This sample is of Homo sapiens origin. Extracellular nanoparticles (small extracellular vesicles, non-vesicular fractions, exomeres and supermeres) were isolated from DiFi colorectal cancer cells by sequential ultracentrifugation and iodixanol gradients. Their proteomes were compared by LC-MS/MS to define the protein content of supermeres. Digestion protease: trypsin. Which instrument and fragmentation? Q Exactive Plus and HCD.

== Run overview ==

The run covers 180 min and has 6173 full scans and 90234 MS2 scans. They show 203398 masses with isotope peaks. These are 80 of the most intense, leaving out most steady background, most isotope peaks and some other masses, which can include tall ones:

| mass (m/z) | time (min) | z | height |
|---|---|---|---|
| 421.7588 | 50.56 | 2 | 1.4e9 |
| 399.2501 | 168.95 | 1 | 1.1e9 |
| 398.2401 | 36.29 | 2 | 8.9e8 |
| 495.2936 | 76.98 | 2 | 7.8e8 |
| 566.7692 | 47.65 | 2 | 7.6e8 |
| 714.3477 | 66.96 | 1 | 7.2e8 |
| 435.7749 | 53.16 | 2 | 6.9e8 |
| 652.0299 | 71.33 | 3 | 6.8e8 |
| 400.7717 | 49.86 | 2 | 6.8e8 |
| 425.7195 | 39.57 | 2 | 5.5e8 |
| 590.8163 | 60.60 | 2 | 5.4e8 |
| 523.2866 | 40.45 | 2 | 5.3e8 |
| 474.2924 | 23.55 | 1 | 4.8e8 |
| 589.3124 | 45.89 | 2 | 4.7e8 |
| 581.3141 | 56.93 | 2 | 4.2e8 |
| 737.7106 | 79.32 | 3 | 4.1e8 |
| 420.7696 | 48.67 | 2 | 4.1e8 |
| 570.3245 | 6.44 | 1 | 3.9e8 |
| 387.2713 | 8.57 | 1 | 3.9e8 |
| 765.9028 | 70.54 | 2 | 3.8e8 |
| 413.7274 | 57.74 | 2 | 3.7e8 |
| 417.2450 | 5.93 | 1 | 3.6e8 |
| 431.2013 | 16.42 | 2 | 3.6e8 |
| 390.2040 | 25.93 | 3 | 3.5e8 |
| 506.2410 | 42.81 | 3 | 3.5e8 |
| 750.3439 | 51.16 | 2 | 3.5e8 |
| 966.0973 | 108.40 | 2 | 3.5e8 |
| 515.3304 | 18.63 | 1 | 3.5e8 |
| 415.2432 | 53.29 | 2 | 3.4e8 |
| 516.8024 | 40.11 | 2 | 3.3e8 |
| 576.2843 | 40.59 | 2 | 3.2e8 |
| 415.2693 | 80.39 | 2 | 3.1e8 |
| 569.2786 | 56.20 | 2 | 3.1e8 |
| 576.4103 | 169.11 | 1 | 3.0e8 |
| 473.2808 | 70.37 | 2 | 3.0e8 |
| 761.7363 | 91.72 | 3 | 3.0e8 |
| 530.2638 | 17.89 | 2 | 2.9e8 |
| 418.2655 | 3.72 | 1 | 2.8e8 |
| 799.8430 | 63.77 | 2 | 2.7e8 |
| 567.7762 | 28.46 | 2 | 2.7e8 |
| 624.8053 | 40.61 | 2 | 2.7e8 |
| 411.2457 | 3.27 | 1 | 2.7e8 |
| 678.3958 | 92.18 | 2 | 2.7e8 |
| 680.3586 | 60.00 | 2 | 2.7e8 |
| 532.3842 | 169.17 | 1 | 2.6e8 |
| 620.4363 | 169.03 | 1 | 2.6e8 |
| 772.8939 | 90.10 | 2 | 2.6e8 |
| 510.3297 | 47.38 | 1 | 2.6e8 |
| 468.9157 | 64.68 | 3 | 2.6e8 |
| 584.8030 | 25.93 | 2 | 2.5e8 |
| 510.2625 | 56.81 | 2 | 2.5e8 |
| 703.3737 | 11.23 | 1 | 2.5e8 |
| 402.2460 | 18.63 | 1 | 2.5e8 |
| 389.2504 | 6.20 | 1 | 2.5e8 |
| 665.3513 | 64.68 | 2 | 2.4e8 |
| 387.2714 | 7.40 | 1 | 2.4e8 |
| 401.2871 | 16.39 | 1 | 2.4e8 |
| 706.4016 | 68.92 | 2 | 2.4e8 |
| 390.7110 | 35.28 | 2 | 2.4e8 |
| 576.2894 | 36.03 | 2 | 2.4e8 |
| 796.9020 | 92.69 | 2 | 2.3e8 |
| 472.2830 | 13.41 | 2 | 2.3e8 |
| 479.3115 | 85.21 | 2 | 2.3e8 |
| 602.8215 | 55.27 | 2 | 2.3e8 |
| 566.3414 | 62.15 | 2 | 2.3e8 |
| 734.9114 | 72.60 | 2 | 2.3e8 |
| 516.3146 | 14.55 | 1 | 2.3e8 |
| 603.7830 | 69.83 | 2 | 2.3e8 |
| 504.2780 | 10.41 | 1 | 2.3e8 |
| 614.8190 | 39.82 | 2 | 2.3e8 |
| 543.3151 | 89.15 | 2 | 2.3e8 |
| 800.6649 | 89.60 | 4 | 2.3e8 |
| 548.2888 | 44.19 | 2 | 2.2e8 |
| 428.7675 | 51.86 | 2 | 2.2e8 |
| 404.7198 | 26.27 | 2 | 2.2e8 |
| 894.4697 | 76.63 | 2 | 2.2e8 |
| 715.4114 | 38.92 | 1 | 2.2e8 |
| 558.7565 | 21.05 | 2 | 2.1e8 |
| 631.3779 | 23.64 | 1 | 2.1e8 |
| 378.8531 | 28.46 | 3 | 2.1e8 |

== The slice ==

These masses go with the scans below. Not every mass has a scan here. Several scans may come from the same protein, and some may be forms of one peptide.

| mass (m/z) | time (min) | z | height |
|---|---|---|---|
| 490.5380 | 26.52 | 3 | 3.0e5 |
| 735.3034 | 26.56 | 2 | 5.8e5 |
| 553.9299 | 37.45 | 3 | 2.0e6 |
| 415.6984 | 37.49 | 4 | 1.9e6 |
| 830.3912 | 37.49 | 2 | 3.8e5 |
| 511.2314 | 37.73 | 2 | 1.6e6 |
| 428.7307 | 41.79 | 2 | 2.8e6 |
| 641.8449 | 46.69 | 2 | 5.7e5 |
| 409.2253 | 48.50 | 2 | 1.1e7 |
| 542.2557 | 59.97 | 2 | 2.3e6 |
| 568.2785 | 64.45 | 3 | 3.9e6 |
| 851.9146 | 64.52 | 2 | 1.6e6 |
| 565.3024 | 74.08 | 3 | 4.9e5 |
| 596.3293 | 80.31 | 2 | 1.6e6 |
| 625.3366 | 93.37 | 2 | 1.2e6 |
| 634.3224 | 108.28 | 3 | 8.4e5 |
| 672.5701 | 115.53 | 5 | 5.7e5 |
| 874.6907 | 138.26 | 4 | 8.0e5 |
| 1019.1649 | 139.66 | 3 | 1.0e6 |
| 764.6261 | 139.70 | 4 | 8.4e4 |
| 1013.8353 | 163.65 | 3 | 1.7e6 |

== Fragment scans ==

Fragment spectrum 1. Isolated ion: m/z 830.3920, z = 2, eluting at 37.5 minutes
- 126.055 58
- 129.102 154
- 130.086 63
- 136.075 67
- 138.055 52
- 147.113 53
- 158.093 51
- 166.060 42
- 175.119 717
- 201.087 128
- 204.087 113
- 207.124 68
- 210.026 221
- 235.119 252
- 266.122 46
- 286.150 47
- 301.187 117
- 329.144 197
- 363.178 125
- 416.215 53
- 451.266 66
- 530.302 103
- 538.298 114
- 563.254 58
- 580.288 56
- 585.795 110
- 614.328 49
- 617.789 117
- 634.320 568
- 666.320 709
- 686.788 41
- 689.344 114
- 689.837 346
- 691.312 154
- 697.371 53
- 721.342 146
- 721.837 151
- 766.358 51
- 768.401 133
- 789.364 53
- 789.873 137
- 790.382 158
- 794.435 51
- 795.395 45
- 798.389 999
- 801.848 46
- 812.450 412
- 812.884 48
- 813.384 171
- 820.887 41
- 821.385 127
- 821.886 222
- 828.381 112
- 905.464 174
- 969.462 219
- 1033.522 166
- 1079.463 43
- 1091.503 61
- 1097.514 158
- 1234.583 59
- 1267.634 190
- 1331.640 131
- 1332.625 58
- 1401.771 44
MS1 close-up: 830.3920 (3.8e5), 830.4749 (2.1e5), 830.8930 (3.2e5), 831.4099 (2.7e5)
Candidate peptides:
  AEQPHQHAM[Oxidation]YYLR: firm, 99%
Assignments:
- 126.055 58 <unassigned>
- 129.102 154 <unassigned>
- 130.086 63 <unassigned>
- 136.075 67 <immonium Y>
- 138.055 52 <unassigned>
- 147.113 53 <unassigned>
- 158.093 51 <y1-NH3>
- 166.060 42 <unassigned>
- 175.119 717 <y1>
- 201.087 128 <b2>
- 204.087 113 <unassigned>
- 207.124 68 <unassigned>
- 210.026 221 <unassigned>
- 235.119 252 <unassigned>
- 266.122 46 <unassigned>
- 286.150 47 <unassigned>
- 301.187 117 <unassigned>
- 329.144 197 <b3>
- 363.178 125 <int. QPH>
- 416.215 53 <unassigned>
- 451.266 66 <y3>
- 530.302 103 <unassigned>
- 538.298 114 <unassigned>
- 563.254 58 <b5>
- 580.288 56 <unassigned>
- 585.795 110 <y9-CH4SO(2+)>
- 614.328 49 <y4>
- 617.789 117 <y9(2+)>
- 634.320 568 <y10-CH4SO(2+)>
- 666.320 709 <y10(2+)>
- 686.788 41 <b11(2+)>
- 689.344 114 <unassigned>
- 689.837 346 <unassigned>
- 691.312 154 <b6>
- 697.371 53 <y5-CH4SO>
- 721.342 146 <unassigned>
- 721.837 151 <y11-NH3(2+)>
- 766.358 51 <unassigned>
- 768.401 133 <y6-CH4SO>
- 789.364 53 <unassigned>
- 789.873 137 <unassigned>
- 790.382 158 <unassigned>
- 794.435 51 <unassigned>
- 795.395 45 <unassigned>
- 798.389 999 <prec-CH4SO(2+)>
- 801.848 46 <unassigned>
- 812.450 412 <unassigned>
- 812.884 48 <unassigned>
- 813.384 171 <unassigned>
- 820.887 41 <unassigned>
- 821.385 127 <prec-H2O(2+)>
- 821.886 222 <prec-NH3(2+)>
- 828.381 112 <b7>
- 905.464 174 <y7-CH4SO>
- 969.462 219 <y7>
- 1033.522 166 <y8-CH4SO>
- 1079.463 43 <unassigned>
- 1091.503 61 <unassigned>
- 1097.514 158 <y8>
- 1234.583 59 <y9>
- 1267.634 190 <y10-CH4SO>
- 1331.640 131 <y10>
- 1332.625 58 <unassigned>
- 1401.771 44 <unassigned>

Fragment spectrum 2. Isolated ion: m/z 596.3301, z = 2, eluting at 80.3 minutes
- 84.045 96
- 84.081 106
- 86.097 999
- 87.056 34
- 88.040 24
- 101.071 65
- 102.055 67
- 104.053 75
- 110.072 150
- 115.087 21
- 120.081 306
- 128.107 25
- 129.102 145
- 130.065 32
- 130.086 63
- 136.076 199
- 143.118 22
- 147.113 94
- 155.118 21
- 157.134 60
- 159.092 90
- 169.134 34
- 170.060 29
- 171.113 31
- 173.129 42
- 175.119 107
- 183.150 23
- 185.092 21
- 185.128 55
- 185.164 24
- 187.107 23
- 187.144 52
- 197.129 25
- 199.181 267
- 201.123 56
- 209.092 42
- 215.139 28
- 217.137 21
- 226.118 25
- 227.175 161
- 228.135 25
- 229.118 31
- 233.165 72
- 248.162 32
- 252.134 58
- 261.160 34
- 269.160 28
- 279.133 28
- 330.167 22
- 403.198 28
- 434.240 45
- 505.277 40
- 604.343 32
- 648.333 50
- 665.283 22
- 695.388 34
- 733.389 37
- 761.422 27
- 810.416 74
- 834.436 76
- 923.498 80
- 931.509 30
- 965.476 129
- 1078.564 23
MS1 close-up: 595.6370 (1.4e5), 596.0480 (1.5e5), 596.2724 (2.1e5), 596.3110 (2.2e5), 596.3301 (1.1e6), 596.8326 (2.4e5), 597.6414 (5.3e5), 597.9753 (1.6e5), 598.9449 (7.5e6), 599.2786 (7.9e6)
Candidate peptides:
  LLMTEVAWTK: firm, 99%
Assignments:
- 84.045 96 <immonium E-H2O>
- 84.081 106 <immonium K-NH3>
- 86.097 999 <immonium L/I>
- 87.056 34 <unassigned>
- 88.040 24 <unassigned>
- 101.071 65 <unassigned>
- 102.055 67 <immonium E>
- 104.053 75 <immonium M>
- 110.072 150 <unassigned>
- 115.087 21 <unassigned>
- 120.081 306 <unassigned>
- 128.107 25 <unassigned>
- 129.102 145 <y1-H2O>
- 130.065 32 <unassigned>
- 130.086 63 <y1-NH3>
- 136.076 199 <unassigned>
- 143.118 22 <int. VA-CO>
- 147.113 94 <y1>
- 155.118 21 <unassigned>
- 157.134 60 <unassigned>
- 159.092 90 <immonium W>
- 169.134 34 <unassigned>
- 170.060 29 <unassigned>
- 171.113 31 <int. VA>
- 173.129 42 <unassigned>
- 175.119 107 <unassigned>
- 183.150 23 <unassigned>
- 185.092 21 <unassigned>
- 185.128 55 <unassigned>
- 185.164 24 <unassigned>
- 187.107 23 <unassigned>
- 187.144 52 <unassigned>
- 197.129 25 <unassigned>
- 199.181 267 <a2>
- 201.123 56 <int. EV-CO>
- 209.092 42 <unassigned>
- 215.139 28 <unassigned>
- 217.137 21 <unassigned>
- 226.118 25 <unassigned>
- 227.175 161 <b2>
- 228.135 25 <unassigned>
- 229.118 31 <int. EV>
- 233.165 72 <unassigned>
- 248.162 32 <y2>
- 252.134 58 <unassigned>
- 261.160 34 <unassigned>
- 269.160 28 <unassigned>
- 279.133 28 <unassigned>
- 330.167 22 <int. TEV>
- 403.198 28 <unassigned>
- 434.240 45 <y3>
- 505.277 40 <y4>
- 604.343 32 <y5>
- 648.333 50 <unassigned>
- 665.283 22 <unassigned>
- 695.388 34 <unassigned>
- 733.389 37 <y6>
- 761.422 27 <unassigned>
- 810.416 74 <unassigned>
- 834.436 76 <y7>
- 923.498 80 <unassigned>
- 931.509 30 <unassigned>
- 965.476 129 <y8>
- 1078.564 23 <y9>

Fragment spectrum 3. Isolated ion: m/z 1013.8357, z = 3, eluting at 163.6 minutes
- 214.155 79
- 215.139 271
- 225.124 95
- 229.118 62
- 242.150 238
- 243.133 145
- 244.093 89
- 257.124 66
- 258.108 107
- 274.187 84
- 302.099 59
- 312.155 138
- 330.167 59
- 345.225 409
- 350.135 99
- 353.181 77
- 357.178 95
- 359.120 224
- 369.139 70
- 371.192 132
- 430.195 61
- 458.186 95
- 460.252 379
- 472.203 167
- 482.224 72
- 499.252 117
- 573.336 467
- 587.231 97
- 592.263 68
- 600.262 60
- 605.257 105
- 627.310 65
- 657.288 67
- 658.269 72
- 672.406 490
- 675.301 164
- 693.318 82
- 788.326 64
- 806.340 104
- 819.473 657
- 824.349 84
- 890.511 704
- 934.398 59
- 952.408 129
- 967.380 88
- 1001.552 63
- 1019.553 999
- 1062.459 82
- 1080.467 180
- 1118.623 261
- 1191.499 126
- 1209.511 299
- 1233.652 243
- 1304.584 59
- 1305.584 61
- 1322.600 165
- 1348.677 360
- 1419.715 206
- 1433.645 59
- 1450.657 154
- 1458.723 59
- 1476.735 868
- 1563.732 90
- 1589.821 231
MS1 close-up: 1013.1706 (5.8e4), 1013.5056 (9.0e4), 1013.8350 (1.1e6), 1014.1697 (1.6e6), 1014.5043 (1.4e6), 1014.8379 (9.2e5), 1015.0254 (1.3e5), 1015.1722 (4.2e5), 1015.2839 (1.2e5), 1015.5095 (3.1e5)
Candidate peptides:
  EISFDTMQQELQIGADDVEAFVIDAVR: firm, 99%
Assignments:
- 214.155 79 <int. LQ-CO>
- 215.139 271 <a2>
- 225.124 95 <b2-H2O>
- 229.118 62 <int. VE>
- 242.150 238 <int. LQ>
- 243.133 145 <b2>
- 244.093 89 <int. GAD>
- 257.124 66 <int. QQ>
- 258.108 107 <int. QE>
- 274.187 84 <y2>
- 302.099 59 <int. ADD>
- 312.155 138 <b3-H2O>
- 330.167 59 <b3>
- 345.225 409 <y3>
- 350.135 99 <int. SFD>
- 353.181 77 <int. QEL-H2O>
- 357.178 95 <int. IGAD>
- 359.120 224 <int. GADD>
- 369.139 70 <unassigned>
- 371.192 132 <int. QEL>
- 430.195 61 <unassigned>
- 458.186 95 <unassigned>
- 460.252 379 <y4>
- 472.203 167 <unassigned>
- 482.224 72 <unassigned>
- 499.252 117 <int. QQEL>
- 573.336 467 <y5>
- 587.231 97 <unassigned>
- 592.263 68 <b5>
- 600.262 60 <unassigned>
- 605.257 105 <unassigned>
- 627.310 65 <unassigned>
- 657.288 67 <unassigned>
- 658.269 72 <unassigned>
- 672.406 490 <y6>
- 675.301 164 <b6-H2O>
- 693.318 82 <unassigned>
- 788.326 64 <unassigned>
- 806.340 104 <b7-H2O>
- 819.473 657 <y7>
- 824.349 84 <b7>
- 890.511 704 <y8>
- 934.398 59 <b8-H2O>
- 952.408 129 <b8>
- 967.380 88 <unassigned>
- 1001.552 63 <y9-H2O>
- 1019.553 999 <y9>
- 1062.459 82 <b9-H2O>
- 1080.467 180 <b9>
- 1118.623 261 <y10>
- 1191.499 126 <b10-H2O>
- 1209.511 299 <b10>
- 1233.652 243 <y11>
- 1304.584 59 <b11-H2O>
- 1305.584 61 <b11-H2O isotope>
- 1322.600 165 <b11>
- 1348.677 360 <y12>
- 1419.715 206 <y13>
- 1433.645 59 <unassigned>
- 1450.657 154 <b12>
- 1458.723 59 <y14-H2O>
- 1476.735 868 <y14>
- 1563.732 90 <b13>
- 1589.821 231 <y15>

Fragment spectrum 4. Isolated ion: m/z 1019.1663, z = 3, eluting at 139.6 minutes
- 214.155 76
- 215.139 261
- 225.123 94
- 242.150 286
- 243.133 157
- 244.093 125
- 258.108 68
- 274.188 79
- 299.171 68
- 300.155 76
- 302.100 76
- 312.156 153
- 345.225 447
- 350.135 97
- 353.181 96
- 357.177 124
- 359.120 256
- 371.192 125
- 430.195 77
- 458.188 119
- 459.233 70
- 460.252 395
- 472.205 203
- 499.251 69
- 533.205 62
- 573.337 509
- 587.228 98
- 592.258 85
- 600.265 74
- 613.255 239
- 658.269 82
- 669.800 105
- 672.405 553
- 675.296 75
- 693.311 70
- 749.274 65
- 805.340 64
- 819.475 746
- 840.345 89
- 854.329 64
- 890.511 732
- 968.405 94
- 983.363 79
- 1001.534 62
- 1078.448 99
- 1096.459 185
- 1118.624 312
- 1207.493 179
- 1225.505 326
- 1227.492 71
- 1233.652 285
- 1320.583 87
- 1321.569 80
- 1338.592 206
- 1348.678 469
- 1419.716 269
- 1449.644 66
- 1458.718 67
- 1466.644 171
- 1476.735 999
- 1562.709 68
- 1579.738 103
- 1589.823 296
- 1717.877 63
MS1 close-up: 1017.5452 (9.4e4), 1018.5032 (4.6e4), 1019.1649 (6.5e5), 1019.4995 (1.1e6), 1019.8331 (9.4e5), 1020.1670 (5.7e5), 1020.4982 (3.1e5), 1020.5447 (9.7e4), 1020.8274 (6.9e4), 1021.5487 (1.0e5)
Against scan 3, the neutral mass is about 15.99 Da heavier. The peaks in common include scan 3's y7, y8, y10, y11, y12, y13, y14 and y15. Shifted by that mass: scan 3's b7 to 840.345, b8 to 968.405, b9 to 1096.459, b10 to 1225.505, b11 to 1338.592.
Candidate peptides:
  EISFDTM[Oxidation]QQELQIGADDVEAFVIDAVR: firm, 99%
Assignments:
- 214.155 76 <int. LQ-CO>
- 215.139 261 <a2>
- 225.123 94 <b2-H2O>
- 242.150 286 <int. LQ>
- 243.133 157 <b2>
- 244.093 125 <int. GAD>
- 258.108 68 <int. QE>
- 274.188 79 <y2>
- 299.171 68 <int. QIG>
- 300.155 76 <int. VEA>
- 302.100 76 <int. ADD>
- 312.156 153 <b3-H2O>
- 345.225 447 <y3>
- 350.135 97 <int. SFD>
- 353.181 96 <int. QEL-H2O>
- 357.177 124 <int. IGAD>
- 359.120 256 <int. GADD>
- 371.192 125 <int. QEL>
- 430.195 77 <unassigned>
- 458.188 119 <unassigned>
- 459.233 70 <unassigned>
- 460.252 395 <y4>
- 472.205 203 <unassigned>
- 499.251 69 <int. QQEL>
- 533.205 62 <int. M[Oxidation]QQE>
- 573.337 509 <y5>
- 587.228 98 <unassigned>
- 592.258 85 <b5>
- 600.265 74 <unassigned>
- 613.255 239 <unassigned>
- 658.269 82 <unassigned>
- 669.800 105 <unassigned>
- 672.405 553 <y6>
- 675.296 75 <b6-H2O>
- 693.311 70 <b6>
- 749.274 65 <unassigned>
- 805.340 64 <unassigned>
- 819.475 746 <y7>
- 840.345 89 <b7>
- 854.329 64 <unassigned>
- 890.511 732 <y8>
- 968.405 94 <b8>
- 983.363 79 <unassigned>
- 1001.534 62 <y9-H2O>
- 1078.448 99 <b9-H2O>
- 1096.459 185 <b9>
- 1118.624 312 <y10>
- 1207.493 179 <b10-H2O>
- 1225.505 326 <b10>
- 1227.492 71 <unassigned>
- 1233.652 285 <y11>
- 1320.583 87 <b11-H2O>
- 1321.569 80 <b11-NH3>
- 1338.592 206 <b11>
- 1348.678 469 <y12>
- 1419.716 269 <y13>
- 1449.644 66 <unassigned>
- 1458.718 67 <y14-H2O>
- 1466.644 171 <b12>
- 1476.735 999 <y14>
- 1562.709 68 <b13-NH3>
- 1579.738 103 <b13>
- 1589.823 296 <y15>
- 1717.877 63 <y16>

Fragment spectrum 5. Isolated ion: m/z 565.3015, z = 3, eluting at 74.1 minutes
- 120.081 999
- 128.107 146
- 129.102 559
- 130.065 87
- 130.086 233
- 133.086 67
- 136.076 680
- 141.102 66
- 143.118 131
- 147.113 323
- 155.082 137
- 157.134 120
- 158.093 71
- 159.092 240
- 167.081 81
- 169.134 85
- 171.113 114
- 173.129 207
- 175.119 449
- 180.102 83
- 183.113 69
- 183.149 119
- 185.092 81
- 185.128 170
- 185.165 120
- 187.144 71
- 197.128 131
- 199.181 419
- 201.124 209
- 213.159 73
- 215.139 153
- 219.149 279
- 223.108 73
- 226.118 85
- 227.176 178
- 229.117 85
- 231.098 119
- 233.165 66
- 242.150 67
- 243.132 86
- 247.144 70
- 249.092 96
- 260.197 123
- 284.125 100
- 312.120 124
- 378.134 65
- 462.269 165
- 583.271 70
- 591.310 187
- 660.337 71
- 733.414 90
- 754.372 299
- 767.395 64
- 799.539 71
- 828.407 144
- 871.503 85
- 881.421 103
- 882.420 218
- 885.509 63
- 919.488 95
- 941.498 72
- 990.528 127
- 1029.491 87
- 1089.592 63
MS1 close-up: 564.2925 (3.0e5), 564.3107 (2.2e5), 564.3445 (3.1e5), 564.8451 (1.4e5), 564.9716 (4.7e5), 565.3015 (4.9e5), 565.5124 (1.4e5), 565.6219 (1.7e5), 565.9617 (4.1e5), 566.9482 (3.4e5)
Candidate peptides:
  LLM[Oxidation]TEVAWTKDELK via the M+1 peak: firm, 99%
Assignments:
- 120.081 999 <unassigned>
- 128.107 146 <unassigned>
- 129.102 559 <y1-H2O>
- 130.065 87 <unassigned>
- 130.086 233 <y1-NH3>
- 133.086 67 <unassigned>
- 136.076 680 <unassigned>
- 141.102 66 <unassigned>
- 143.118 131 <unassigned>
- 147.113 323 <y1>
- 155.082 137 <unassigned>
- 157.134 120 <unassigned>
- 158.093 71 <unassigned>
- 159.092 240 <immonium W>
- 167.081 81 <unassigned>
- 169.134 85 <unassigned>
- 171.113 114 <unassigned>
- 173.129 207 <unassigned>
- 175.119 449 <unassigned>
- 180.102 83 <unassigned>
- 183.113 69 <unassigned>
- 183.149 119 <unassigned>
- 185.092 81 <unassigned>
- 185.128 170 <unassigned>
- 185.165 120 <unassigned>
- 187.144 71 <unassigned>
- 197.128 131 <unassigned>
- 199.181 419 <a2>
- 201.124 209 <unassigned>
- 213.159 73 <unassigned>
- 215.139 153 <unassigned>
- 219.149 279 <unassigned>
- 223.108 73 <unassigned>
- 226.118 85 <unassigned>
- 227.176 178 <b2>
- 229.117 85 <unassigned>
- 231.098 119 <unassigned>
- 233.165 66 <unassigned>
- 242.150 67 <unassigned>
- 243.132 86 <unassigned>
- 247.144 70 <unassigned>
- 249.092 96 <unassigned>
- 260.197 123 <y2>
- 284.125 100 <unassigned>
- 312.120 124 <unassigned>
- 378.134 65 <unassigned>
- 462.269 165 <unassigned>
- 583.271 70 <unassigned>
- 591.310 187 <unassigned>
- 660.337 71 <unassigned>
- 733.414 90 <y6>
- 754.372 299 <unassigned>
- 767.395 64 <unassigned>
- 799.539 71 <unassigned>
- 828.407 144 <unassigned>
- 871.503 85 <unassigned>
- 881.421 103 <unassigned>
- 882.420 218 <unassigned>
- 885.509 63 <unassigned>
- 919.488 95 <y7>
- 941.498 72 <unassigned>
- 990.528 127 <y8>
- 1029.491 87 <unassigned>
- 1089.592 63 <y9>

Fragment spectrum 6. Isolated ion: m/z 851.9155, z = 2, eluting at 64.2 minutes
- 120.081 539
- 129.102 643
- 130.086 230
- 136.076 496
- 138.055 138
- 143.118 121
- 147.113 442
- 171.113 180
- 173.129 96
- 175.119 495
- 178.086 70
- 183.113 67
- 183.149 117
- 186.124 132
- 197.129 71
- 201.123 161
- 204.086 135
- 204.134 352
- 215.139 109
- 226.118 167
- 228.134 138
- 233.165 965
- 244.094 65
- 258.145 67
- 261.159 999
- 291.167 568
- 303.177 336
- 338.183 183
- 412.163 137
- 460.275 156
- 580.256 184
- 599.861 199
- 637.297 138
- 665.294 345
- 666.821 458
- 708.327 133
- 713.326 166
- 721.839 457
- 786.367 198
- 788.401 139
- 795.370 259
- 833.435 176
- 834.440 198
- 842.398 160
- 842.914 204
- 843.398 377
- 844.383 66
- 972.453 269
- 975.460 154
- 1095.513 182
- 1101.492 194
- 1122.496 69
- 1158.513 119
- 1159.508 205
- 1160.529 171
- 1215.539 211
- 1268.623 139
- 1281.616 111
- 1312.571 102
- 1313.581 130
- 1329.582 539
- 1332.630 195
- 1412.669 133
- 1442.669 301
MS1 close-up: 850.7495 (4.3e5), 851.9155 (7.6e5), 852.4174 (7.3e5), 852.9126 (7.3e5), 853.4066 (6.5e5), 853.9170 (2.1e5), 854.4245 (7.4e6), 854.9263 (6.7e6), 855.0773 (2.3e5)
Candidate peptides:
  IFINNEWH[Carbamidomethyl]DSVSGK: fair, 70%
Assignments:
- 120.081 539 <immonium F>
- 129.102 643 <y1-H2O>
- 130.086 230 <y1-NH3>
- 136.076 496 <unassigned>
- 138.055 138 <unassigned>
- 143.118 121 <unassigned>
- 147.113 442 <y1>
- 171.113 180 <unassigned>
- 173.129 96 <unassigned>
- 175.119 495 <unassigned>
- 178.086 70 <unassigned>
- 183.113 67 <unassigned>
- 183.149 117 <unassigned>
- 186.124 132 <y2-H2O>
- 197.129 71 <unassigned>
- 201.123 161 <unassigned>
- 204.086 135 <unassigned>
- 204.134 352 <y2>
- 215.139 109 <unassigned>
- 226.118 167 <unassigned>
- 228.134 138 <int. IN>
- 233.165 965 <a2>
- 244.094 65 <int. NE>
- 258.145 67 <unassigned>
- 261.159 999 <b2>
- 291.167 568 <y3>
- 303.177 336 <unassigned>
- 338.183 183 <unassigned>
- 412.163 137 <unassigned>
- 460.275 156 <unassigned>
- 580.256 184 <unassigned>
- 599.861 199 <unassigned>
- 637.297 138 <unassigned>
- 665.294 345 <y11(2+)>
- 666.821 458 <unassigned>
- 708.327 133 <unassigned>
- 713.326 166 <y12-NH3(2+)>
- 721.839 457 <y12(2+)>
- 786.367 198 <y7>
- 788.401 139 <unassigned>
- 795.370 259 <y13(2+)>
- 833.435 176 <unassigned>
- 834.440 198 <unassigned>
- 842.398 160 <unassigned>
- 842.914 204 <prec-H2O(2+)>
- 843.398 377 <prec-NH3(2+)>
- 844.383 66 <unassigned>
- 972.453 269 <y8>
- 975.460 154 <unassigned>
- 1095.513 182 <unassigned>
- 1101.492 194 <y9>
- 1122.496 69 <unassigned>
- 1158.513 119 <unassigned>
- 1159.508 205 <unassigned>
- 1160.529 171 <unassigned>
- 1215.539 211 <y10>
- 1268.623 139 <unassigned>
- 1281.616 111 <unassigned>
- 1312.571 102 <unassigned>
- 1313.581 130 <b10>
- 1329.582 539 <y11>
- 1332.630 195 <unassigned>
- 1412.669 133 <b11>
- 1442.669 301 <y12>

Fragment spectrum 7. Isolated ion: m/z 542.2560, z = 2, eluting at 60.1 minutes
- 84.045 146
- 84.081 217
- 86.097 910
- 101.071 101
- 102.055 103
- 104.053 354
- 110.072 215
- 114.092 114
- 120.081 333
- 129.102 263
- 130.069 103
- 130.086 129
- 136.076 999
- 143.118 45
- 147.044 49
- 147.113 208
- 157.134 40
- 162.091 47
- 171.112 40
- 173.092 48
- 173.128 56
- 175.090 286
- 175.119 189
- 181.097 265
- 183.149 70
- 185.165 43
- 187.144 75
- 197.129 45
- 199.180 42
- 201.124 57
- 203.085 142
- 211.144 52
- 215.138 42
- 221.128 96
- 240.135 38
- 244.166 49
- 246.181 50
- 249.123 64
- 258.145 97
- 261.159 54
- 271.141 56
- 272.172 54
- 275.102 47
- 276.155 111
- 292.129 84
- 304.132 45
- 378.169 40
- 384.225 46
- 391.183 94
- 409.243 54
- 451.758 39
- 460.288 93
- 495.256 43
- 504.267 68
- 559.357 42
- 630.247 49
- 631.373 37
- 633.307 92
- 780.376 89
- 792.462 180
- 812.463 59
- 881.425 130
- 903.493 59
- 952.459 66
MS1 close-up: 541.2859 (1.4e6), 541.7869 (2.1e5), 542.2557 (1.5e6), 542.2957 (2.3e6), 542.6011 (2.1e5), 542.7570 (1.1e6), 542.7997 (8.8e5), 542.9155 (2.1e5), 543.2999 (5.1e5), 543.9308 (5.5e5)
Candidate peptides:
  MATFEIDEK: firm, 99%
Assignments:
- 84.045 146 <immonium E-H2O>
- 84.081 217 <immonium K-NH3>
- 86.097 910 <immonium L/I>
- 101.071 101 <unassigned>
- 102.055 103 <immonium E>
- 104.053 354 <immonium M>
- 110.072 215 <unassigned>
- 114.092 114 <unassigned>
- 120.081 333 <immonium F>
- 129.102 263 <y1-H2O>
- 130.069 103 <unassigned>
- 130.086 129 <y1-NH3>
- 136.076 999 <unassigned>
- 143.118 45 <unassigned>
- 147.044 49 <unassigned>
- 147.113 208 <y1>
- 157.134 40 <unassigned>
- 162.091 47 <unassigned>
- 171.112 40 <unassigned>
- 173.092 48 <unassigned>
- 173.128 56 <unassigned>
- 175.090 286 <a2>
- 175.119 189 <unassigned>
- 181.097 265 <unassigned>
- 183.149 70 <unassigned>
- 185.165 43 <unassigned>
- 187.144 75 <unassigned>
- 197.129 45 <unassigned>
- 199.180 42 <unassigned>
- 201.124 57 <unassigned>
- 203.085 142 <b2>
- 211.144 52 <unassigned>
- 215.138 42 <unassigned>
- 221.128 96 <unassigned>
- 240.135 38 <unassigned>
- 244.166 49 <unassigned>
- 246.181 50 <unassigned>
- 249.123 64 <unassigned>
- 258.145 97 <y2-H2O>
- 261.159 54 <unassigned>
- 271.141 56 <unassigned>
- 272.172 54 <unassigned>
- 275.102 47 <unassigned>
- 276.155 111 <y2>
- 292.129 84 <unassigned>
- 304.132 45 <b3>
- 378.169 40 <unassigned>
- 384.225 46 <unassigned>
- 391.183 94 <y3>
- 409.243 54 <unassigned>
- 451.758 39 <unassigned>
- 460.288 93 <unassigned>
- 495.256 43 <unassigned>
- 504.267 68 <y4>
- 559.357 42 <unassigned>
- 630.247 49 <unassigned>
- 631.373 37 <unassigned>
- 633.307 92 <y5>
- 780.376 89 <y6>
- 792.462 180 <unassigned>
- 812.463 59 <unassigned>
- 881.425 130 <y7>
- 903.493 59 <unassigned>
- 952.459 66 <y8>

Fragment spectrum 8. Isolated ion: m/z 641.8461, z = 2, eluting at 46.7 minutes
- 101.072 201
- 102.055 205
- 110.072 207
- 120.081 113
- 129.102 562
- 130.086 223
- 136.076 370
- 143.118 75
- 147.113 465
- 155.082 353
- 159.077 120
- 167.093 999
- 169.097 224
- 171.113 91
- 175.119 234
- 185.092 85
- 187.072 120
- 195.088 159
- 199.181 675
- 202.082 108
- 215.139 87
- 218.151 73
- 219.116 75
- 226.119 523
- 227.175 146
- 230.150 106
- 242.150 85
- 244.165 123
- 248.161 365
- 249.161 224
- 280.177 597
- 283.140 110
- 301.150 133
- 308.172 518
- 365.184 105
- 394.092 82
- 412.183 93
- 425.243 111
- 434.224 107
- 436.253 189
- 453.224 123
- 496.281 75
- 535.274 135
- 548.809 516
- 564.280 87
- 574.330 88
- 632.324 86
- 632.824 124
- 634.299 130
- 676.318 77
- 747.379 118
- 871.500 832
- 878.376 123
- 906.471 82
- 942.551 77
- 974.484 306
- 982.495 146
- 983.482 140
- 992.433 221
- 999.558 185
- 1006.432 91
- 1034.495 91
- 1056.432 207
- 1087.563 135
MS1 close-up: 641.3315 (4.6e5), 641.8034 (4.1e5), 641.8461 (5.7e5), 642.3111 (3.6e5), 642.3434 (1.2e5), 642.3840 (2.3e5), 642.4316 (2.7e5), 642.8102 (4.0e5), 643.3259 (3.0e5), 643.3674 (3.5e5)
Candidate peptides: unidentified

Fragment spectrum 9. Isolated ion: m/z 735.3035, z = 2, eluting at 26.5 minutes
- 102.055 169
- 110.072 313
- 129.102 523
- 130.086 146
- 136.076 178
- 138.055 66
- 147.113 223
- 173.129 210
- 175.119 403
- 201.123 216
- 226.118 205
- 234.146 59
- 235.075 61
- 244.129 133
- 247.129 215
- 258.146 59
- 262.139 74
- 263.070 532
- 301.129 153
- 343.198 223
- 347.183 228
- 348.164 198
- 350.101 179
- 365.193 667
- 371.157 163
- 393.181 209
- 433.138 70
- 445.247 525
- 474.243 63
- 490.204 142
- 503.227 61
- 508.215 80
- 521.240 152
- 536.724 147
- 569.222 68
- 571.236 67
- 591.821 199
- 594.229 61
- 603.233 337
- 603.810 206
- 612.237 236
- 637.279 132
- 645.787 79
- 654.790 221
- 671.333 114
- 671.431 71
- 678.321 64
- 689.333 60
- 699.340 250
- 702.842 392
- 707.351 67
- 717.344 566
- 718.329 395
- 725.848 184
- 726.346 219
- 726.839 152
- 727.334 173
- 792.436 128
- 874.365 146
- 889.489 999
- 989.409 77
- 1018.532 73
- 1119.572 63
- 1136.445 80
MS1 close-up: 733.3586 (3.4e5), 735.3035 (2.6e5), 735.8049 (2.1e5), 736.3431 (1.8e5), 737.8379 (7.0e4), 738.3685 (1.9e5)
Candidate peptides:
  DKKDEEEDM[Oxidation]SLD: good, 90%
Assignments:
- 102.055 169 <immonium E>
- 110.072 313 <unassigned>
- 129.102 523 <unassigned>
- 130.086 146 <unassigned>
- 136.076 178 <unassigned>
- 138.055 66 <unassigned>
- 147.113 223 <unassigned>
- 173.129 210 <unassigned>
- 175.119 403 <unassigned>
- 201.123 216 <unassigned>
- 226.118 205 <b2-H2O>
- 234.146 59 <unassigned>
- 235.075 61 <unassigned>
- 244.129 133 <b2>
- 247.129 215 <y2>
- 258.146 59 <unassigned>
- 262.139 74 <unassigned>
- 263.070 532 <unassigned>
- 301.129 153 <unassigned>
- 343.198 223 <unassigned>
- 347.183 228 <unassigned>
- 348.164 198 <unassigned>
- 350.101 179 <unassigned>
- 365.193 667 <unassigned>
- 371.157 163 <unassigned>
- 393.181 209 <unassigned>
- 433.138 70 <unassigned>
- 445.247 525 <unassigned>
- 474.243 63 <unassigned>
- 490.204 142 <unassigned>
- 503.227 61 <unassigned>
- 508.215 80 <unassigned>
- 521.240 152 <unassigned>
- 536.724 147 <unassigned>
- 569.222 68 <unassigned>
- 571.236 67 <unassigned>
- 591.821 199 <unassigned>
- 594.229 61 <unassigned>
- 603.233 337 <b10-H2O(2+)>
- 603.810 206 <unassigned>
- 612.237 236 <b10(2+)>
- 637.279 132 <unassigned>
- 645.787 79 <unassigned>
- 654.790 221 <unassigned>
- 671.333 114 <unassigned>
- 671.431 71 <unassigned>
- 678.321 64 <unassigned>
- 689.333 60 <unassigned>
- 699.340 250 <unassigned>
- 702.842 392 <unassigned>
- 707.351 67 <unassigned>
- 717.344 566 <unassigned>
- 718.329 395 <unassigned>
- 725.848 184 <unassigned>
- 726.346 219 <unassigned>
- 726.839 152 <unassigned>
- 727.334 173 <b6-H2O>
- 792.436 128 <unassigned>
- 874.365 146 <unassigned>
- 889.489 999 <unassigned>
- 989.409 77 <b8>
- 1018.532 73 <unassigned>
- 1119.572 63 <unassigned>
- 1136.445 80 <b9>

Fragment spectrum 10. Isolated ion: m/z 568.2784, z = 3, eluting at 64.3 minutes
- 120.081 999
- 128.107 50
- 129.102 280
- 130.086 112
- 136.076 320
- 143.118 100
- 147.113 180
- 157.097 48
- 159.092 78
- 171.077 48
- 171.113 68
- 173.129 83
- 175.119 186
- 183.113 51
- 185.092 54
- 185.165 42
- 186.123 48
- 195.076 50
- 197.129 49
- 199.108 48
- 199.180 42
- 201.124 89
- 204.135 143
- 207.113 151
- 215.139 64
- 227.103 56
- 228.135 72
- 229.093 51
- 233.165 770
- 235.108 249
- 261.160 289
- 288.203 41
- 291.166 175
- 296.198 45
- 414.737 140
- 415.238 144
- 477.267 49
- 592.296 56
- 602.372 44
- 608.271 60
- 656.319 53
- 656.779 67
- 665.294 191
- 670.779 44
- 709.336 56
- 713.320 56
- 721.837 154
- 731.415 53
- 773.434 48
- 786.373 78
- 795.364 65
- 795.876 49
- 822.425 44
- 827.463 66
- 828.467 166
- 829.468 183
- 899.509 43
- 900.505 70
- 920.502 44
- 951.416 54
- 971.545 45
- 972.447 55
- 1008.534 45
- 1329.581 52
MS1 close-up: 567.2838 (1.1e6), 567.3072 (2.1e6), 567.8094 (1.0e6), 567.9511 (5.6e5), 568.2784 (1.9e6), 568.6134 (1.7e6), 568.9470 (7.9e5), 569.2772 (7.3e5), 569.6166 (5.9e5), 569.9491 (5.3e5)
Candidate peptides:
  IFINNEWH[Carbamidomethyl]DSVSGK: fair, 75%
Assignments:
- 120.081 999 <immonium F>
- 128.107 50 <unassigned>
- 129.102 280 <y1-H2O>
- 130.086 112 <y1-NH3>
- 136.076 320 <unassigned>
- 143.118 100 <unassigned>
- 147.113 180 <y1>
- 157.097 48 <unassigned>
- 159.092 78 <immonium W>
- 171.077 48 <unassigned>
- 171.113 68 <unassigned>
- 173.129 83 <unassigned>
- 175.119 186 <unassigned>
- 183.113 51 <unassigned>
- 185.092 54 <unassigned>
- 185.165 42 <unassigned>
- 186.123 48 <y2-H2O>
- 195.076 50 <unassigned>
- 197.129 49 <unassigned>
- 199.108 48 <unassigned>
- 199.180 42 <unassigned>
- 201.124 89 <unassigned>
- 204.135 143 <y2>
- 207.113 151 <unassigned>
- 215.139 64 <unassigned>
- 227.103 56 <unassigned>
- 228.135 72 <int. IN>
- 229.093 51 <int. NN>
- 233.165 770 <a2>
- 235.108 249 <unassigned>
- 261.160 289 <b2>
- 288.203 41 <unassigned>
- 291.166 175 <y3>
- 296.198 45 <unassigned>
- 414.737 140 <unassigned>
- 415.238 144 <unassigned>
- 477.267 49 <y5>
- 592.296 56 <y6>
- 602.372 44 <unassigned>
- 608.271 60 <y10(2+)>
- 656.319 53 <unassigned>
- 656.779 67 <y11-NH3(2+)>
- 665.294 191 <y11(2+)>
- 670.779 44 <unassigned>
- 709.336 56 <unassigned>
- 713.320 56 <y12-NH3(2+)>
- 721.837 154 <y12(2+)>
- 731.415 53 <unassigned>
- 773.434 48 <unassigned>
- 786.373 78 <y7>
- 795.364 65 <y13(2+)>
- 795.876 49 <unassigned>
- 822.425 44 <unassigned>
- 827.463 66 <unassigned>
- 828.467 166 <unassigned>
- 829.468 183 <unassigned>
- 899.509 43 <unassigned>
- 900.505 70 <unassigned>
- 920.502 44 <unassigned>
- 951.416 54 <unassigned>
- 971.545 45 <unassigned>
- 972.447 55 <y8>
- 1008.534 45 <unassigned>
- 1329.581 52 <y11>

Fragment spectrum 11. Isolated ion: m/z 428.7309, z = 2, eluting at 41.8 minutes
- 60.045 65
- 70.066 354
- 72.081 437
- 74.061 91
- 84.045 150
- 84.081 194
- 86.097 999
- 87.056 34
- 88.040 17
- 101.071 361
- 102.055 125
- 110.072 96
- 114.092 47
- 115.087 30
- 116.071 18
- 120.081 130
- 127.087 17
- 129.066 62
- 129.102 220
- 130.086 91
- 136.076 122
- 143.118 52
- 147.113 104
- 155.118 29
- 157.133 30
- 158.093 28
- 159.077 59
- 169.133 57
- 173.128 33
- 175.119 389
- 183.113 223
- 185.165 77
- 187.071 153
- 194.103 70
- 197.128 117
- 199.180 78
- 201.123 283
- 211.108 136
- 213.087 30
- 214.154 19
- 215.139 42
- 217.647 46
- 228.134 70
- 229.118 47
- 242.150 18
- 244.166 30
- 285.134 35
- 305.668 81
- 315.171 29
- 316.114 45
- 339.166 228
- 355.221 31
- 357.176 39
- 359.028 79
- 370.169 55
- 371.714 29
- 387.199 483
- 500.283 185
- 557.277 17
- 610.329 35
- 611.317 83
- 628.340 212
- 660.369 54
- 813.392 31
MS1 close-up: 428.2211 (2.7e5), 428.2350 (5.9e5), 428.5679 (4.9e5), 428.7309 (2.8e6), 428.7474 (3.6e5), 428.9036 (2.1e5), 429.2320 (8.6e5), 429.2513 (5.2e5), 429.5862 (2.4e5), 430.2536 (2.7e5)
Candidate peptides:
  EVQLPDR: good, 95%
Assignments:
- 60.045 65 <unassigned>
- 70.066 354 <immonium P>
- 72.081 437 <immonium V>
- 74.061 91 <unassigned>
- 84.045 150 <immonium E-H2O>
- 84.081 194 <unassigned>
- 86.097 999 <immonium L/I>
- 87.056 34 <unassigned>
- 88.040 17 <immonium D>
- 101.071 361 <immonium Q>
- 102.055 125 <a1>
- 110.072 96 <unassigned>
- 114.092 47 <unassigned>
- 115.087 30 <unassigned>
- 116.071 18 <unassigned>
- 120.081 130 <unassigned>
- 127.087 17 <unassigned>
- 129.066 62 <unassigned>
- 129.102 220 <unassigned>
- 130.086 91 <unassigned>
- 136.076 122 <unassigned>
- 143.118 52 <unassigned>
- 147.113 104 <unassigned>
- 155.118 29 <unassigned>
- 157.133 30 <unassigned>
- 158.093 28 <y1-NH3>
- 159.077 59 <unassigned>
- 169.133 57 <unassigned>
- 173.128 33 <unassigned>
- 175.119 389 <y1>
- 183.113 223 <unassigned>
- 185.165 77 <unassigned>
- 187.071 153 <unassigned>
- 194.103 70 <unassigned>
- 197.128 117 <unassigned>
- 199.180 78 <unassigned>
- 201.123 283 <a2>
- 211.108 136 <b2-H2O>
- 213.087 30 <int. PD>
- 214.154 19 <int. QL-CO>
- 215.139 42 <unassigned>
- 217.647 46 <unassigned>
- 228.134 70 <int. VQ>
- 229.118 47 <b2>
- 242.150 18 <int. QL>
- 244.166 30 <unassigned>
- 285.134 35 <unassigned>
- 305.668 81 <y5-H2O(2+)>
- 315.171 29 <unassigned>
- 316.114 45 <unassigned>
- 339.166 228 <b3-H2O>
- 355.221 31 <unassigned>
- 357.176 39 <b3>
- 359.028 79 <unassigned>
- 370.169 55 <y3-NH3>
- 371.714 29 <unassigned>
- 387.199 483 <y3>
- 500.283 185 <y4>
- 557.277 17 <unassigned>
- 610.329 35 <y5-H2O>
- 611.317 83 <y5-NH3>
- 628.340 212 <y5>
- 660.369 54 <unassigned>
- 813.392 31 <unassigned>

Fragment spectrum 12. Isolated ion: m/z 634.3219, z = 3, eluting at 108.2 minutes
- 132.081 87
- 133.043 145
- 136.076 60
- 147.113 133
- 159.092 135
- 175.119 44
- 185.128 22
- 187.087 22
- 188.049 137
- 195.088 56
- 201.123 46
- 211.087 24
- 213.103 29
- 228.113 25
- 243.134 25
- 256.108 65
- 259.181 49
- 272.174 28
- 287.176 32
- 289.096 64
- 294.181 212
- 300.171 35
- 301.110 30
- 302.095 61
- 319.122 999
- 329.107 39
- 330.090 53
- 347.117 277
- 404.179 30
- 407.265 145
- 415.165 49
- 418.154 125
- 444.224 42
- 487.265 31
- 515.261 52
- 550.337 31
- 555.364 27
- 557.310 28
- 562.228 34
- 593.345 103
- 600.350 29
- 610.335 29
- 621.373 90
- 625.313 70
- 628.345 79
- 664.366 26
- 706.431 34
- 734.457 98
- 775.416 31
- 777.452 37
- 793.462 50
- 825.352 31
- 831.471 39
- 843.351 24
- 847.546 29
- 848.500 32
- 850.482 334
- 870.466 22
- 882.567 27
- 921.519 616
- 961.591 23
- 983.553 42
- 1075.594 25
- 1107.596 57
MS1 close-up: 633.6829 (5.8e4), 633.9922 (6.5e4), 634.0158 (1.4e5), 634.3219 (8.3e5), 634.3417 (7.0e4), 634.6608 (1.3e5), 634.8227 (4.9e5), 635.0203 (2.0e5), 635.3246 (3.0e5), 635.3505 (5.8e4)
Candidate peptides:
  M[Oxidation]SATFIGNNTAIQELFK: good, 90%
Assignments:
- 132.081 87 <unassigned>
- 133.043 145 <unassigned>
- 136.076 60 <unassigned>
- 147.113 133 <y1>
- 159.092 135 <unassigned>
- 175.119 44 <unassigned>
- 185.128 22 <unassigned>
- 187.087 22 <unassigned>
- 188.049 137 <unassigned>
- 195.088 56 <unassigned>
- 201.123 46 <unassigned>
- 211.087 24 <unassigned>
- 213.103 29 <unassigned>
- 228.113 25 <unassigned>
- 243.134 25 <unassigned>
- 256.108 65 <unassigned>
- 259.181 49 <unassigned>
- 272.174 28 <unassigned>
- 287.176 32 <unassigned>
- 289.096 64 <unassigned>
- 294.181 212 <y2>
- 300.171 35 <unassigned>
- 301.110 30 <unassigned>
- 302.095 61 <unassigned>
- 319.122 999 <unassigned>
- 329.107 39 <unassigned>
- 330.090 53 <unassigned>
- 347.117 277 <unassigned>
- 404.179 30 <unassigned>
- 407.265 145 <y3>
- 415.165 49 <unassigned>
- 418.154 125 <unassigned>
- 444.224 42 <unassigned>
- 487.265 31 <unassigned>
- 515.261 52 <unassigned>
- 550.337 31 <unassigned>
- 555.364 27 <unassigned>
- 557.310 28 <unassigned>
- 562.228 34 <unassigned>
- 593.345 103 <unassigned>
- 600.350 29 <unassigned>
- 610.335 29 <unassigned>
- 621.373 90 <unassigned>
- 625.313 70 <unassigned>
- 628.345 79 <unassigned>
- 664.366 26 <y5>
- 706.431 34 <unassigned>
- 734.457 98 <unassigned>
- 775.416 31 <unassigned>
- 777.452 37 <y6>
- 793.462 50 <unassigned>
- 825.352 31 <unassigned>
- 831.471 39 <unassigned>
- 843.351 24 <unassigned>
- 847.546 29 <unassigned>
- 848.500 32 <unassigned>
- 850.482 334 <unassigned>
- 870.466 22 <unassigned>
- 882.567 27 <unassigned>
- 921.519 616 <unassigned>
- 961.591 23 <unassigned>
- 983.553 42 <unassigned>
- 1075.594 25 <unassigned>
- 1107.596 57 <unassigned>

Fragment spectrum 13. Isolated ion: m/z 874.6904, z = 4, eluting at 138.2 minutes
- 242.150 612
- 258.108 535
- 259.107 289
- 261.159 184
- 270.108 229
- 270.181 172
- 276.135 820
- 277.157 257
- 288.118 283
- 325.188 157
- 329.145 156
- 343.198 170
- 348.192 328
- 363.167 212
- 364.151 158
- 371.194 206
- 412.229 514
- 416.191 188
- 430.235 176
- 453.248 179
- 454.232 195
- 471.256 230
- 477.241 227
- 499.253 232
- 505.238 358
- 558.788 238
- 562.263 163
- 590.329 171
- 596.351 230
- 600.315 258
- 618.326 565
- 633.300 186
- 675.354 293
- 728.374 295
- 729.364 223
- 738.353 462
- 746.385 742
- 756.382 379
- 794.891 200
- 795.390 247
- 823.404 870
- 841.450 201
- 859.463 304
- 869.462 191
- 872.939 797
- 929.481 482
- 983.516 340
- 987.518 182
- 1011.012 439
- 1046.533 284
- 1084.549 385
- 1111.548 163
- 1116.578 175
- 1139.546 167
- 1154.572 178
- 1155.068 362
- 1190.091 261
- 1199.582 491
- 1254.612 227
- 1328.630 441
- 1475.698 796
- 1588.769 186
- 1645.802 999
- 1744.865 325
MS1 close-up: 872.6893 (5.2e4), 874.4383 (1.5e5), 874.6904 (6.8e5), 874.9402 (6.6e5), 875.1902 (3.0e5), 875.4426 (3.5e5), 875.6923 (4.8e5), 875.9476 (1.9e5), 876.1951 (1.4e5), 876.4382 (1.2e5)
Candidate peptides: none found

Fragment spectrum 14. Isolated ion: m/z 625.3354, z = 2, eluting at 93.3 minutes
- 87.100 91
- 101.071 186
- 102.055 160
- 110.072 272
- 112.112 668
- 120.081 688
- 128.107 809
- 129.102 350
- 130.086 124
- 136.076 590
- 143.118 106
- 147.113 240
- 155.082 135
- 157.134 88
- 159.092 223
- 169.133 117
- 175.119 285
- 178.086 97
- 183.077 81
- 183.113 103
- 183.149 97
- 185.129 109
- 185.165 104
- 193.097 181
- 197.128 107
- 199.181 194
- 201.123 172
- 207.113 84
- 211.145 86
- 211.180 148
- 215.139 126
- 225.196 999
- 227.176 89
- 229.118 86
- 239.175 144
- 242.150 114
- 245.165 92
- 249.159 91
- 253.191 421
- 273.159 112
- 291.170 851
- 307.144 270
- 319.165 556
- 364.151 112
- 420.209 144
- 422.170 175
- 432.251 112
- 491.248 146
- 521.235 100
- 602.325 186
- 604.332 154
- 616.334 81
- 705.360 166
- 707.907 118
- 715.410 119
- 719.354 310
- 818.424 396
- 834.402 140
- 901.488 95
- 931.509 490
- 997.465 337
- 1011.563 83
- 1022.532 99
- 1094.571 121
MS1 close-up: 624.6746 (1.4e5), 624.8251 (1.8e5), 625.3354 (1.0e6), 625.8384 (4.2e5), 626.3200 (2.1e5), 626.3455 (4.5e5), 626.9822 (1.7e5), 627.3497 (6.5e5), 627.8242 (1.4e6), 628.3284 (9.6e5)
Candidate peptides:
  [Delta:H(2)C(2)]-LLYEALVDC[Carbamidomethyl]K: fair, 80%
Assignments:
- 87.100 91 <unassigned>
- 101.071 186 <unassigned>
- 102.055 160 <immonium E>
- 110.072 272 <unassigned>
- 112.112 668 <a1>
- 120.081 688 <unassigned>
- 128.107 809 <unassigned>
- 129.102 350 <y1-H2O>
- 130.086 124 <y1-NH3>
- 136.076 590 <immonium Y>
- 143.118 106 <unassigned>
- 147.113 240 <y1>
- 155.082 135 <unassigned>
- 157.134 88 <unassigned>
- 159.092 223 <unassigned>
- 169.133 117 <unassigned>
- 175.119 285 <unassigned>
- 178.086 97 <unassigned>
- 183.077 81 <unassigned>
- 183.113 103 <unassigned>
- 183.149 97 <unassigned>
- 185.129 109 <unassigned>
- 185.165 104 <unassigned>
- 193.097 181 <unassigned>
- 197.128 107 <unassigned>
- 199.181 194 <unassigned>
- 201.123 172 <unassigned>
- 207.113 84 <unassigned>
- 211.145 86 <unassigned>
- 211.180 148 <unassigned>
- 215.139 126 <unassigned>
- 225.196 999 <a2>
- 227.176 89 <unassigned>
- 229.118 86 <unassigned>
- 239.175 144 <unassigned>
- 242.150 114 <unassigned>
- 245.165 92 <unassigned>
- 249.159 91 <unassigned>
- 253.191 421 <b2>
- 273.159 112 <unassigned>
- 291.170 851 <unassigned>
- 307.144 270 <y2>
- 319.165 556 <unassigned>
- 364.151 112 <int. YEA>
- 420.209 144 <unassigned>
- 422.170 175 <y3>
- 432.251 112 <unassigned>
- 491.248 146 <unassigned>
- 521.235 100 <y4>
- 602.325 186 <unassigned>
- 604.332 154 <unassigned>
- 616.334 81 <b5>
- 705.360 166 <y6>
- 707.907 118 <unassigned>
- 715.410 119 <unassigned>
- 719.354 310 <unassigned>
- 818.424 396 <unassigned>
- 834.402 140 <y7>
- 901.488 95 <unassigned>
- 931.509 490 <unassigned>
- 997.465 337 <y8>
- 1011.563 83 <unassigned>
- 1022.532 99 <unassigned>
- 1094.571 121 <unassigned>

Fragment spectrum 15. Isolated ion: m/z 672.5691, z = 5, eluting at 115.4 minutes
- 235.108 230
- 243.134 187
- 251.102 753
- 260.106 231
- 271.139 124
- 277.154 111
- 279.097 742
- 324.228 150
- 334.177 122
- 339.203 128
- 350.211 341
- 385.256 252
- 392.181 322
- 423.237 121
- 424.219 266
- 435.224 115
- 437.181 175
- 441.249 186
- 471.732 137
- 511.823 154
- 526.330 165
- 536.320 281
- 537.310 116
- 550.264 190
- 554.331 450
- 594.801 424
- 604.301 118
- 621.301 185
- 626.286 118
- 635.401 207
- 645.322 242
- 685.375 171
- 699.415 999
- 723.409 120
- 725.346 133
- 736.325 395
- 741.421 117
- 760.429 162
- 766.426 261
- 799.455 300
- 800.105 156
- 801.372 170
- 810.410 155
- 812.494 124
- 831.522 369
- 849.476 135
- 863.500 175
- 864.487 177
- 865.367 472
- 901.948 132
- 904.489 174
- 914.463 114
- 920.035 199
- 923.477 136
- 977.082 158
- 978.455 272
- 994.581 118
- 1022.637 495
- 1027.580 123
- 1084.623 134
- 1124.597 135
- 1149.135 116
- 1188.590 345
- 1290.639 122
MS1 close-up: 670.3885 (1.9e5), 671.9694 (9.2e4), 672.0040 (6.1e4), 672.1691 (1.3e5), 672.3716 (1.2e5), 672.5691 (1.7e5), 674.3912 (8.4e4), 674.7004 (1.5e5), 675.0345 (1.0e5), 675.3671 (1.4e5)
Candidate peptides:
  QAALGIMQM[Oxidation]VEDTLIEHAHTKPLLPSQLVR via the M+3 peak: fair, 80%
  QAALGIM[Oxidation]QMVEDTLIEHAHTKPLLPSQLVR via the M+3 peak: speculative, 5%
The doubt is over which residue is modified.
Assignments, assuming the first:
- 235.108 230 <unassigned>
- 243.134 187 <unassigned>
- 251.102 753 <unassigned>
- 260.106 231 <unassigned>
- 271.139 124 <b3>
- 277.154 111 <unassigned>
- 279.097 742 <unassigned>
- 324.228 150 <int. PLL>
- 334.177 122 <unassigned>
- 339.203 128 <unassigned>
- 350.211 341 <y6(2+)>
- 385.256 252 <unassigned>
- 392.181 322 <unassigned>
- 423.237 121 <b5-H2O>
- 424.219 266 <b5-NH3>
- 435.224 115 <unassigned>
- 437.181 175 <unassigned>
- 441.249 186 <b5>
- 471.732 137 <unassigned>
- 511.823 154 <y9(2+)>
- 526.330 165 <unassigned>
- 536.320 281 <b6-H2O>
- 537.310 116 <b6-NH3>
- 550.264 190 <unassigned>
- 554.331 450 <b6>
- 594.801 424 <unassigned>
- 604.301 118 <unassigned>
- 621.301 185 <unassigned>
- 626.286 118 <unassigned>
- 635.401 207 <unassigned>
- 645.322 242 <unassigned>
- 685.375 171 <b7>
- 699.415 999 <y6>
- 723.409 120 <y19(3+)>
- 725.346 133 <unassigned>
- 736.325 395 <unassigned>
- 741.421 117 <unassigned>
- 760.429 162 <unassigned>
- 766.426 261 <y20(3+)>
- 799.455 300 <y21(3+)>
- 800.105 156 <unassigned>
- 801.372 170 <unassigned>
- 810.410 155 <unassigned>
- 812.494 124 <y7>
- 831.522 369 <unassigned>
- 849.476 135 <unassigned>
- 863.500 175 <y15(2+)>
- 864.487 177 <unassigned>
- 865.367 472 <unassigned>
- 901.948 132 <unassigned>
- 904.489 174 <unassigned>
- 914.463 114 <unassigned>
- 920.035 199 <y16(2+)>
- 923.477 136 <unassigned>
- 977.082 158 <unassigned>
- 978.455 272 <unassigned>
- 994.581 118 <unassigned>
- 1022.637 495 <y9>
- 1027.580 123 <unassigned>
- 1084.623 134 <y19(2+)>
- 1124.597 135 <unassigned>
- 1149.135 116 <y20(2+)>
- 1188.590 345 <b11>
- 1290.639 122 <unassigned>

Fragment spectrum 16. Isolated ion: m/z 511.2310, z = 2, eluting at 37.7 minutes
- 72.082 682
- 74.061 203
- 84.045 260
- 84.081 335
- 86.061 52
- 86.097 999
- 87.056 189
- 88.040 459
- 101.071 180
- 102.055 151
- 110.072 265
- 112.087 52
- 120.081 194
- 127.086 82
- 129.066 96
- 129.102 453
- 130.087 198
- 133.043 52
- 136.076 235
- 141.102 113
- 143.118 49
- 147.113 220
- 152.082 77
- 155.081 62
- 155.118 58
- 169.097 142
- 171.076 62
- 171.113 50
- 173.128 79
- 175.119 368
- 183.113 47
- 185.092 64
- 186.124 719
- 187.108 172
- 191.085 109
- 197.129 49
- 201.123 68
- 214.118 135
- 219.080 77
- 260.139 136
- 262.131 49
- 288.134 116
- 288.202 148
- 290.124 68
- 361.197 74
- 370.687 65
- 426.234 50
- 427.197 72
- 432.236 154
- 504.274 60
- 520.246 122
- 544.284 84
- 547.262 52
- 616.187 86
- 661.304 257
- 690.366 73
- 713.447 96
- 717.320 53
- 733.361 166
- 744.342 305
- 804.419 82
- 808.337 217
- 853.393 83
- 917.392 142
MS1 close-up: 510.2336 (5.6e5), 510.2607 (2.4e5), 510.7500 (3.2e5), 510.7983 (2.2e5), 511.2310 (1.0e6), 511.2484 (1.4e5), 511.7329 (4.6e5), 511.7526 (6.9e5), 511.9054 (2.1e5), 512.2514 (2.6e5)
Candidate peptides:
  NVM[Oxidation]NDAWR: firm, 99%
Assignments:
- 72.082 682 <immonium V>
- 74.061 203 <unassigned>
- 84.045 260 <unassigned>
- 84.081 335 <unassigned>
- 86.061 52 <unassigned>
- 86.097 999 <unassigned>
- 87.056 189 <a1>
- 88.040 459 <immonium D>
- 101.071 180 <unassigned>
- 102.055 151 <unassigned>
- 110.072 265 <unassigned>
- 112.087 52 <immonium R-NH3>
- 120.081 194 <unassigned>
- 127.086 82 <unassigned>
- 129.066 96 <unassigned>
- 129.102 453 <unassigned>
- 130.087 198 <unassigned>
- 133.043 52 <unassigned>
- 136.076 235 <unassigned>
- 141.102 113 <unassigned>
- 143.118 49 <unassigned>
- 147.113 220 <unassigned>
- 152.082 77 <unassigned>
- 155.081 62 <unassigned>
- 155.118 58 <unassigned>
- 169.097 142 <unassigned>
- 171.076 62 <unassigned>
- 171.113 50 <unassigned>
- 173.128 79 <unassigned>
- 175.119 368 <y1>
- 183.113 47 <unassigned>
- 185.092 64 <unassigned>
- 186.124 719 <a2>
- 187.108 172 <unassigned>
- 191.085 109 <unassigned>
- 197.129 49 <unassigned>
- 201.123 68 <unassigned>
- 214.118 135 <b2>
- 219.080 77 <unassigned>
- 260.139 136 <unassigned>
- 262.131 49 <unassigned>
- 288.134 116 <unassigned>
- 288.202 148 <unassigned>
- 290.124 68 <unassigned>
- 361.197 74 <y2>
- 370.687 65 <unassigned>
- 426.234 50 <unassigned>
- 427.197 72 <unassigned>
- 432.236 154 <y3>
- 504.274 60 <unassigned>
- 520.246 122 <unassigned>
- 544.284 84 <unassigned>
- 547.262 52 <y4>
- 616.187 86 <unassigned>
- 661.304 257 <y5>
- 690.366 73 <unassigned>
- 713.447 96 <unassigned>
- 717.320 53 <unassigned>
- 733.361 166 <unassigned>
- 744.342 305 <y6-CH4SO>
- 804.419 82 <unassigned>
- 808.337 217 <y6>
- 853.393 83 <unassigned>
- 917.392 142 <unassigned>

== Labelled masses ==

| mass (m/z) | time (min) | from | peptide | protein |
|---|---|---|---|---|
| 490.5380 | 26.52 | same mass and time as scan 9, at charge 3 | DKKDEEEDM[Oxidation]SLD | ADRM1 |
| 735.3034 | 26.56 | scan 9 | DKKDEEEDM[Oxidation]SLD | ADRM1 |
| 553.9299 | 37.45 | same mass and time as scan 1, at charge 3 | AEQPHQHAM[Oxidation]YYLR | IDE |
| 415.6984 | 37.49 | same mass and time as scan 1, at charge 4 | AEQPHQHAM[Oxidation]YYLR | IDE |
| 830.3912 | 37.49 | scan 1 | AEQPHQHAM[Oxidation]YYLR | IDE |
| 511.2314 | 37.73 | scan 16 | NVM[Oxidation]NDAWR | IDE |
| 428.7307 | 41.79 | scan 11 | EVQLPDR | IDE |
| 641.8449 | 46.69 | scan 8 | not assigned | - |
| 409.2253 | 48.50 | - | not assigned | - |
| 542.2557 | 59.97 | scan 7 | MATFEIDEK | IDE |
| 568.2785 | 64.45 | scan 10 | IFINNEWH[Carbamidomethyl]DSVSGK (uncertain) | ALDH1A1, if the peptide is right |
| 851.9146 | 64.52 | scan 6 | IFINNEWH[Carbamidomethyl]DSVSGK (uncertain) | ALDH1A1, if the peptide is right |
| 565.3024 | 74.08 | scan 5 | LLM[Oxidation]TEVAWTKDELK via the M+1 peak | IDE |
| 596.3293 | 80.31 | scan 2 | LLMTEVAWTK | IDE |
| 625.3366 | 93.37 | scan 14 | [Delta:H(2)C(2)]-LLYEALVDC[Carbamidomethyl]K (uncertain) | EIF3M, if the peptide is right |
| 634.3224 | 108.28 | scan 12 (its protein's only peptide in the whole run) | M[Oxidation]SATFIGNNTAIQELFK | TUBB8 (rests on one peptide) |
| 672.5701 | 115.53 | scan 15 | QAALGIMQM[Oxidation]VEDTLIEHAHTKPLLPSQLVR via the M+3 peak (site uncertain) | IDE |
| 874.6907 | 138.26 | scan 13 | not assigned | - |
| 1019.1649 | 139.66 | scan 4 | EISFDTM[Oxidation]QQELQIGADDVEAFVIDAVR | EIF3M |
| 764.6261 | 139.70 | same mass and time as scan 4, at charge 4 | EISFDTM[Oxidation]QQELQIGADDVEAFVIDAVR | EIF3M |
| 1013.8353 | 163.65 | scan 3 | EISFDTMQQELQIGADDVEAFVIDAVR | EIF3M |

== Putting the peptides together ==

- Scans 1, 2, 5, 7, 11, 15 and 16: 7 peptides of Insulin-degrading enzyme (IDE, P14735). These scans cover residues 193-200, 649-657, 675-701, 736-765 and 768-774 of its 1019 residues.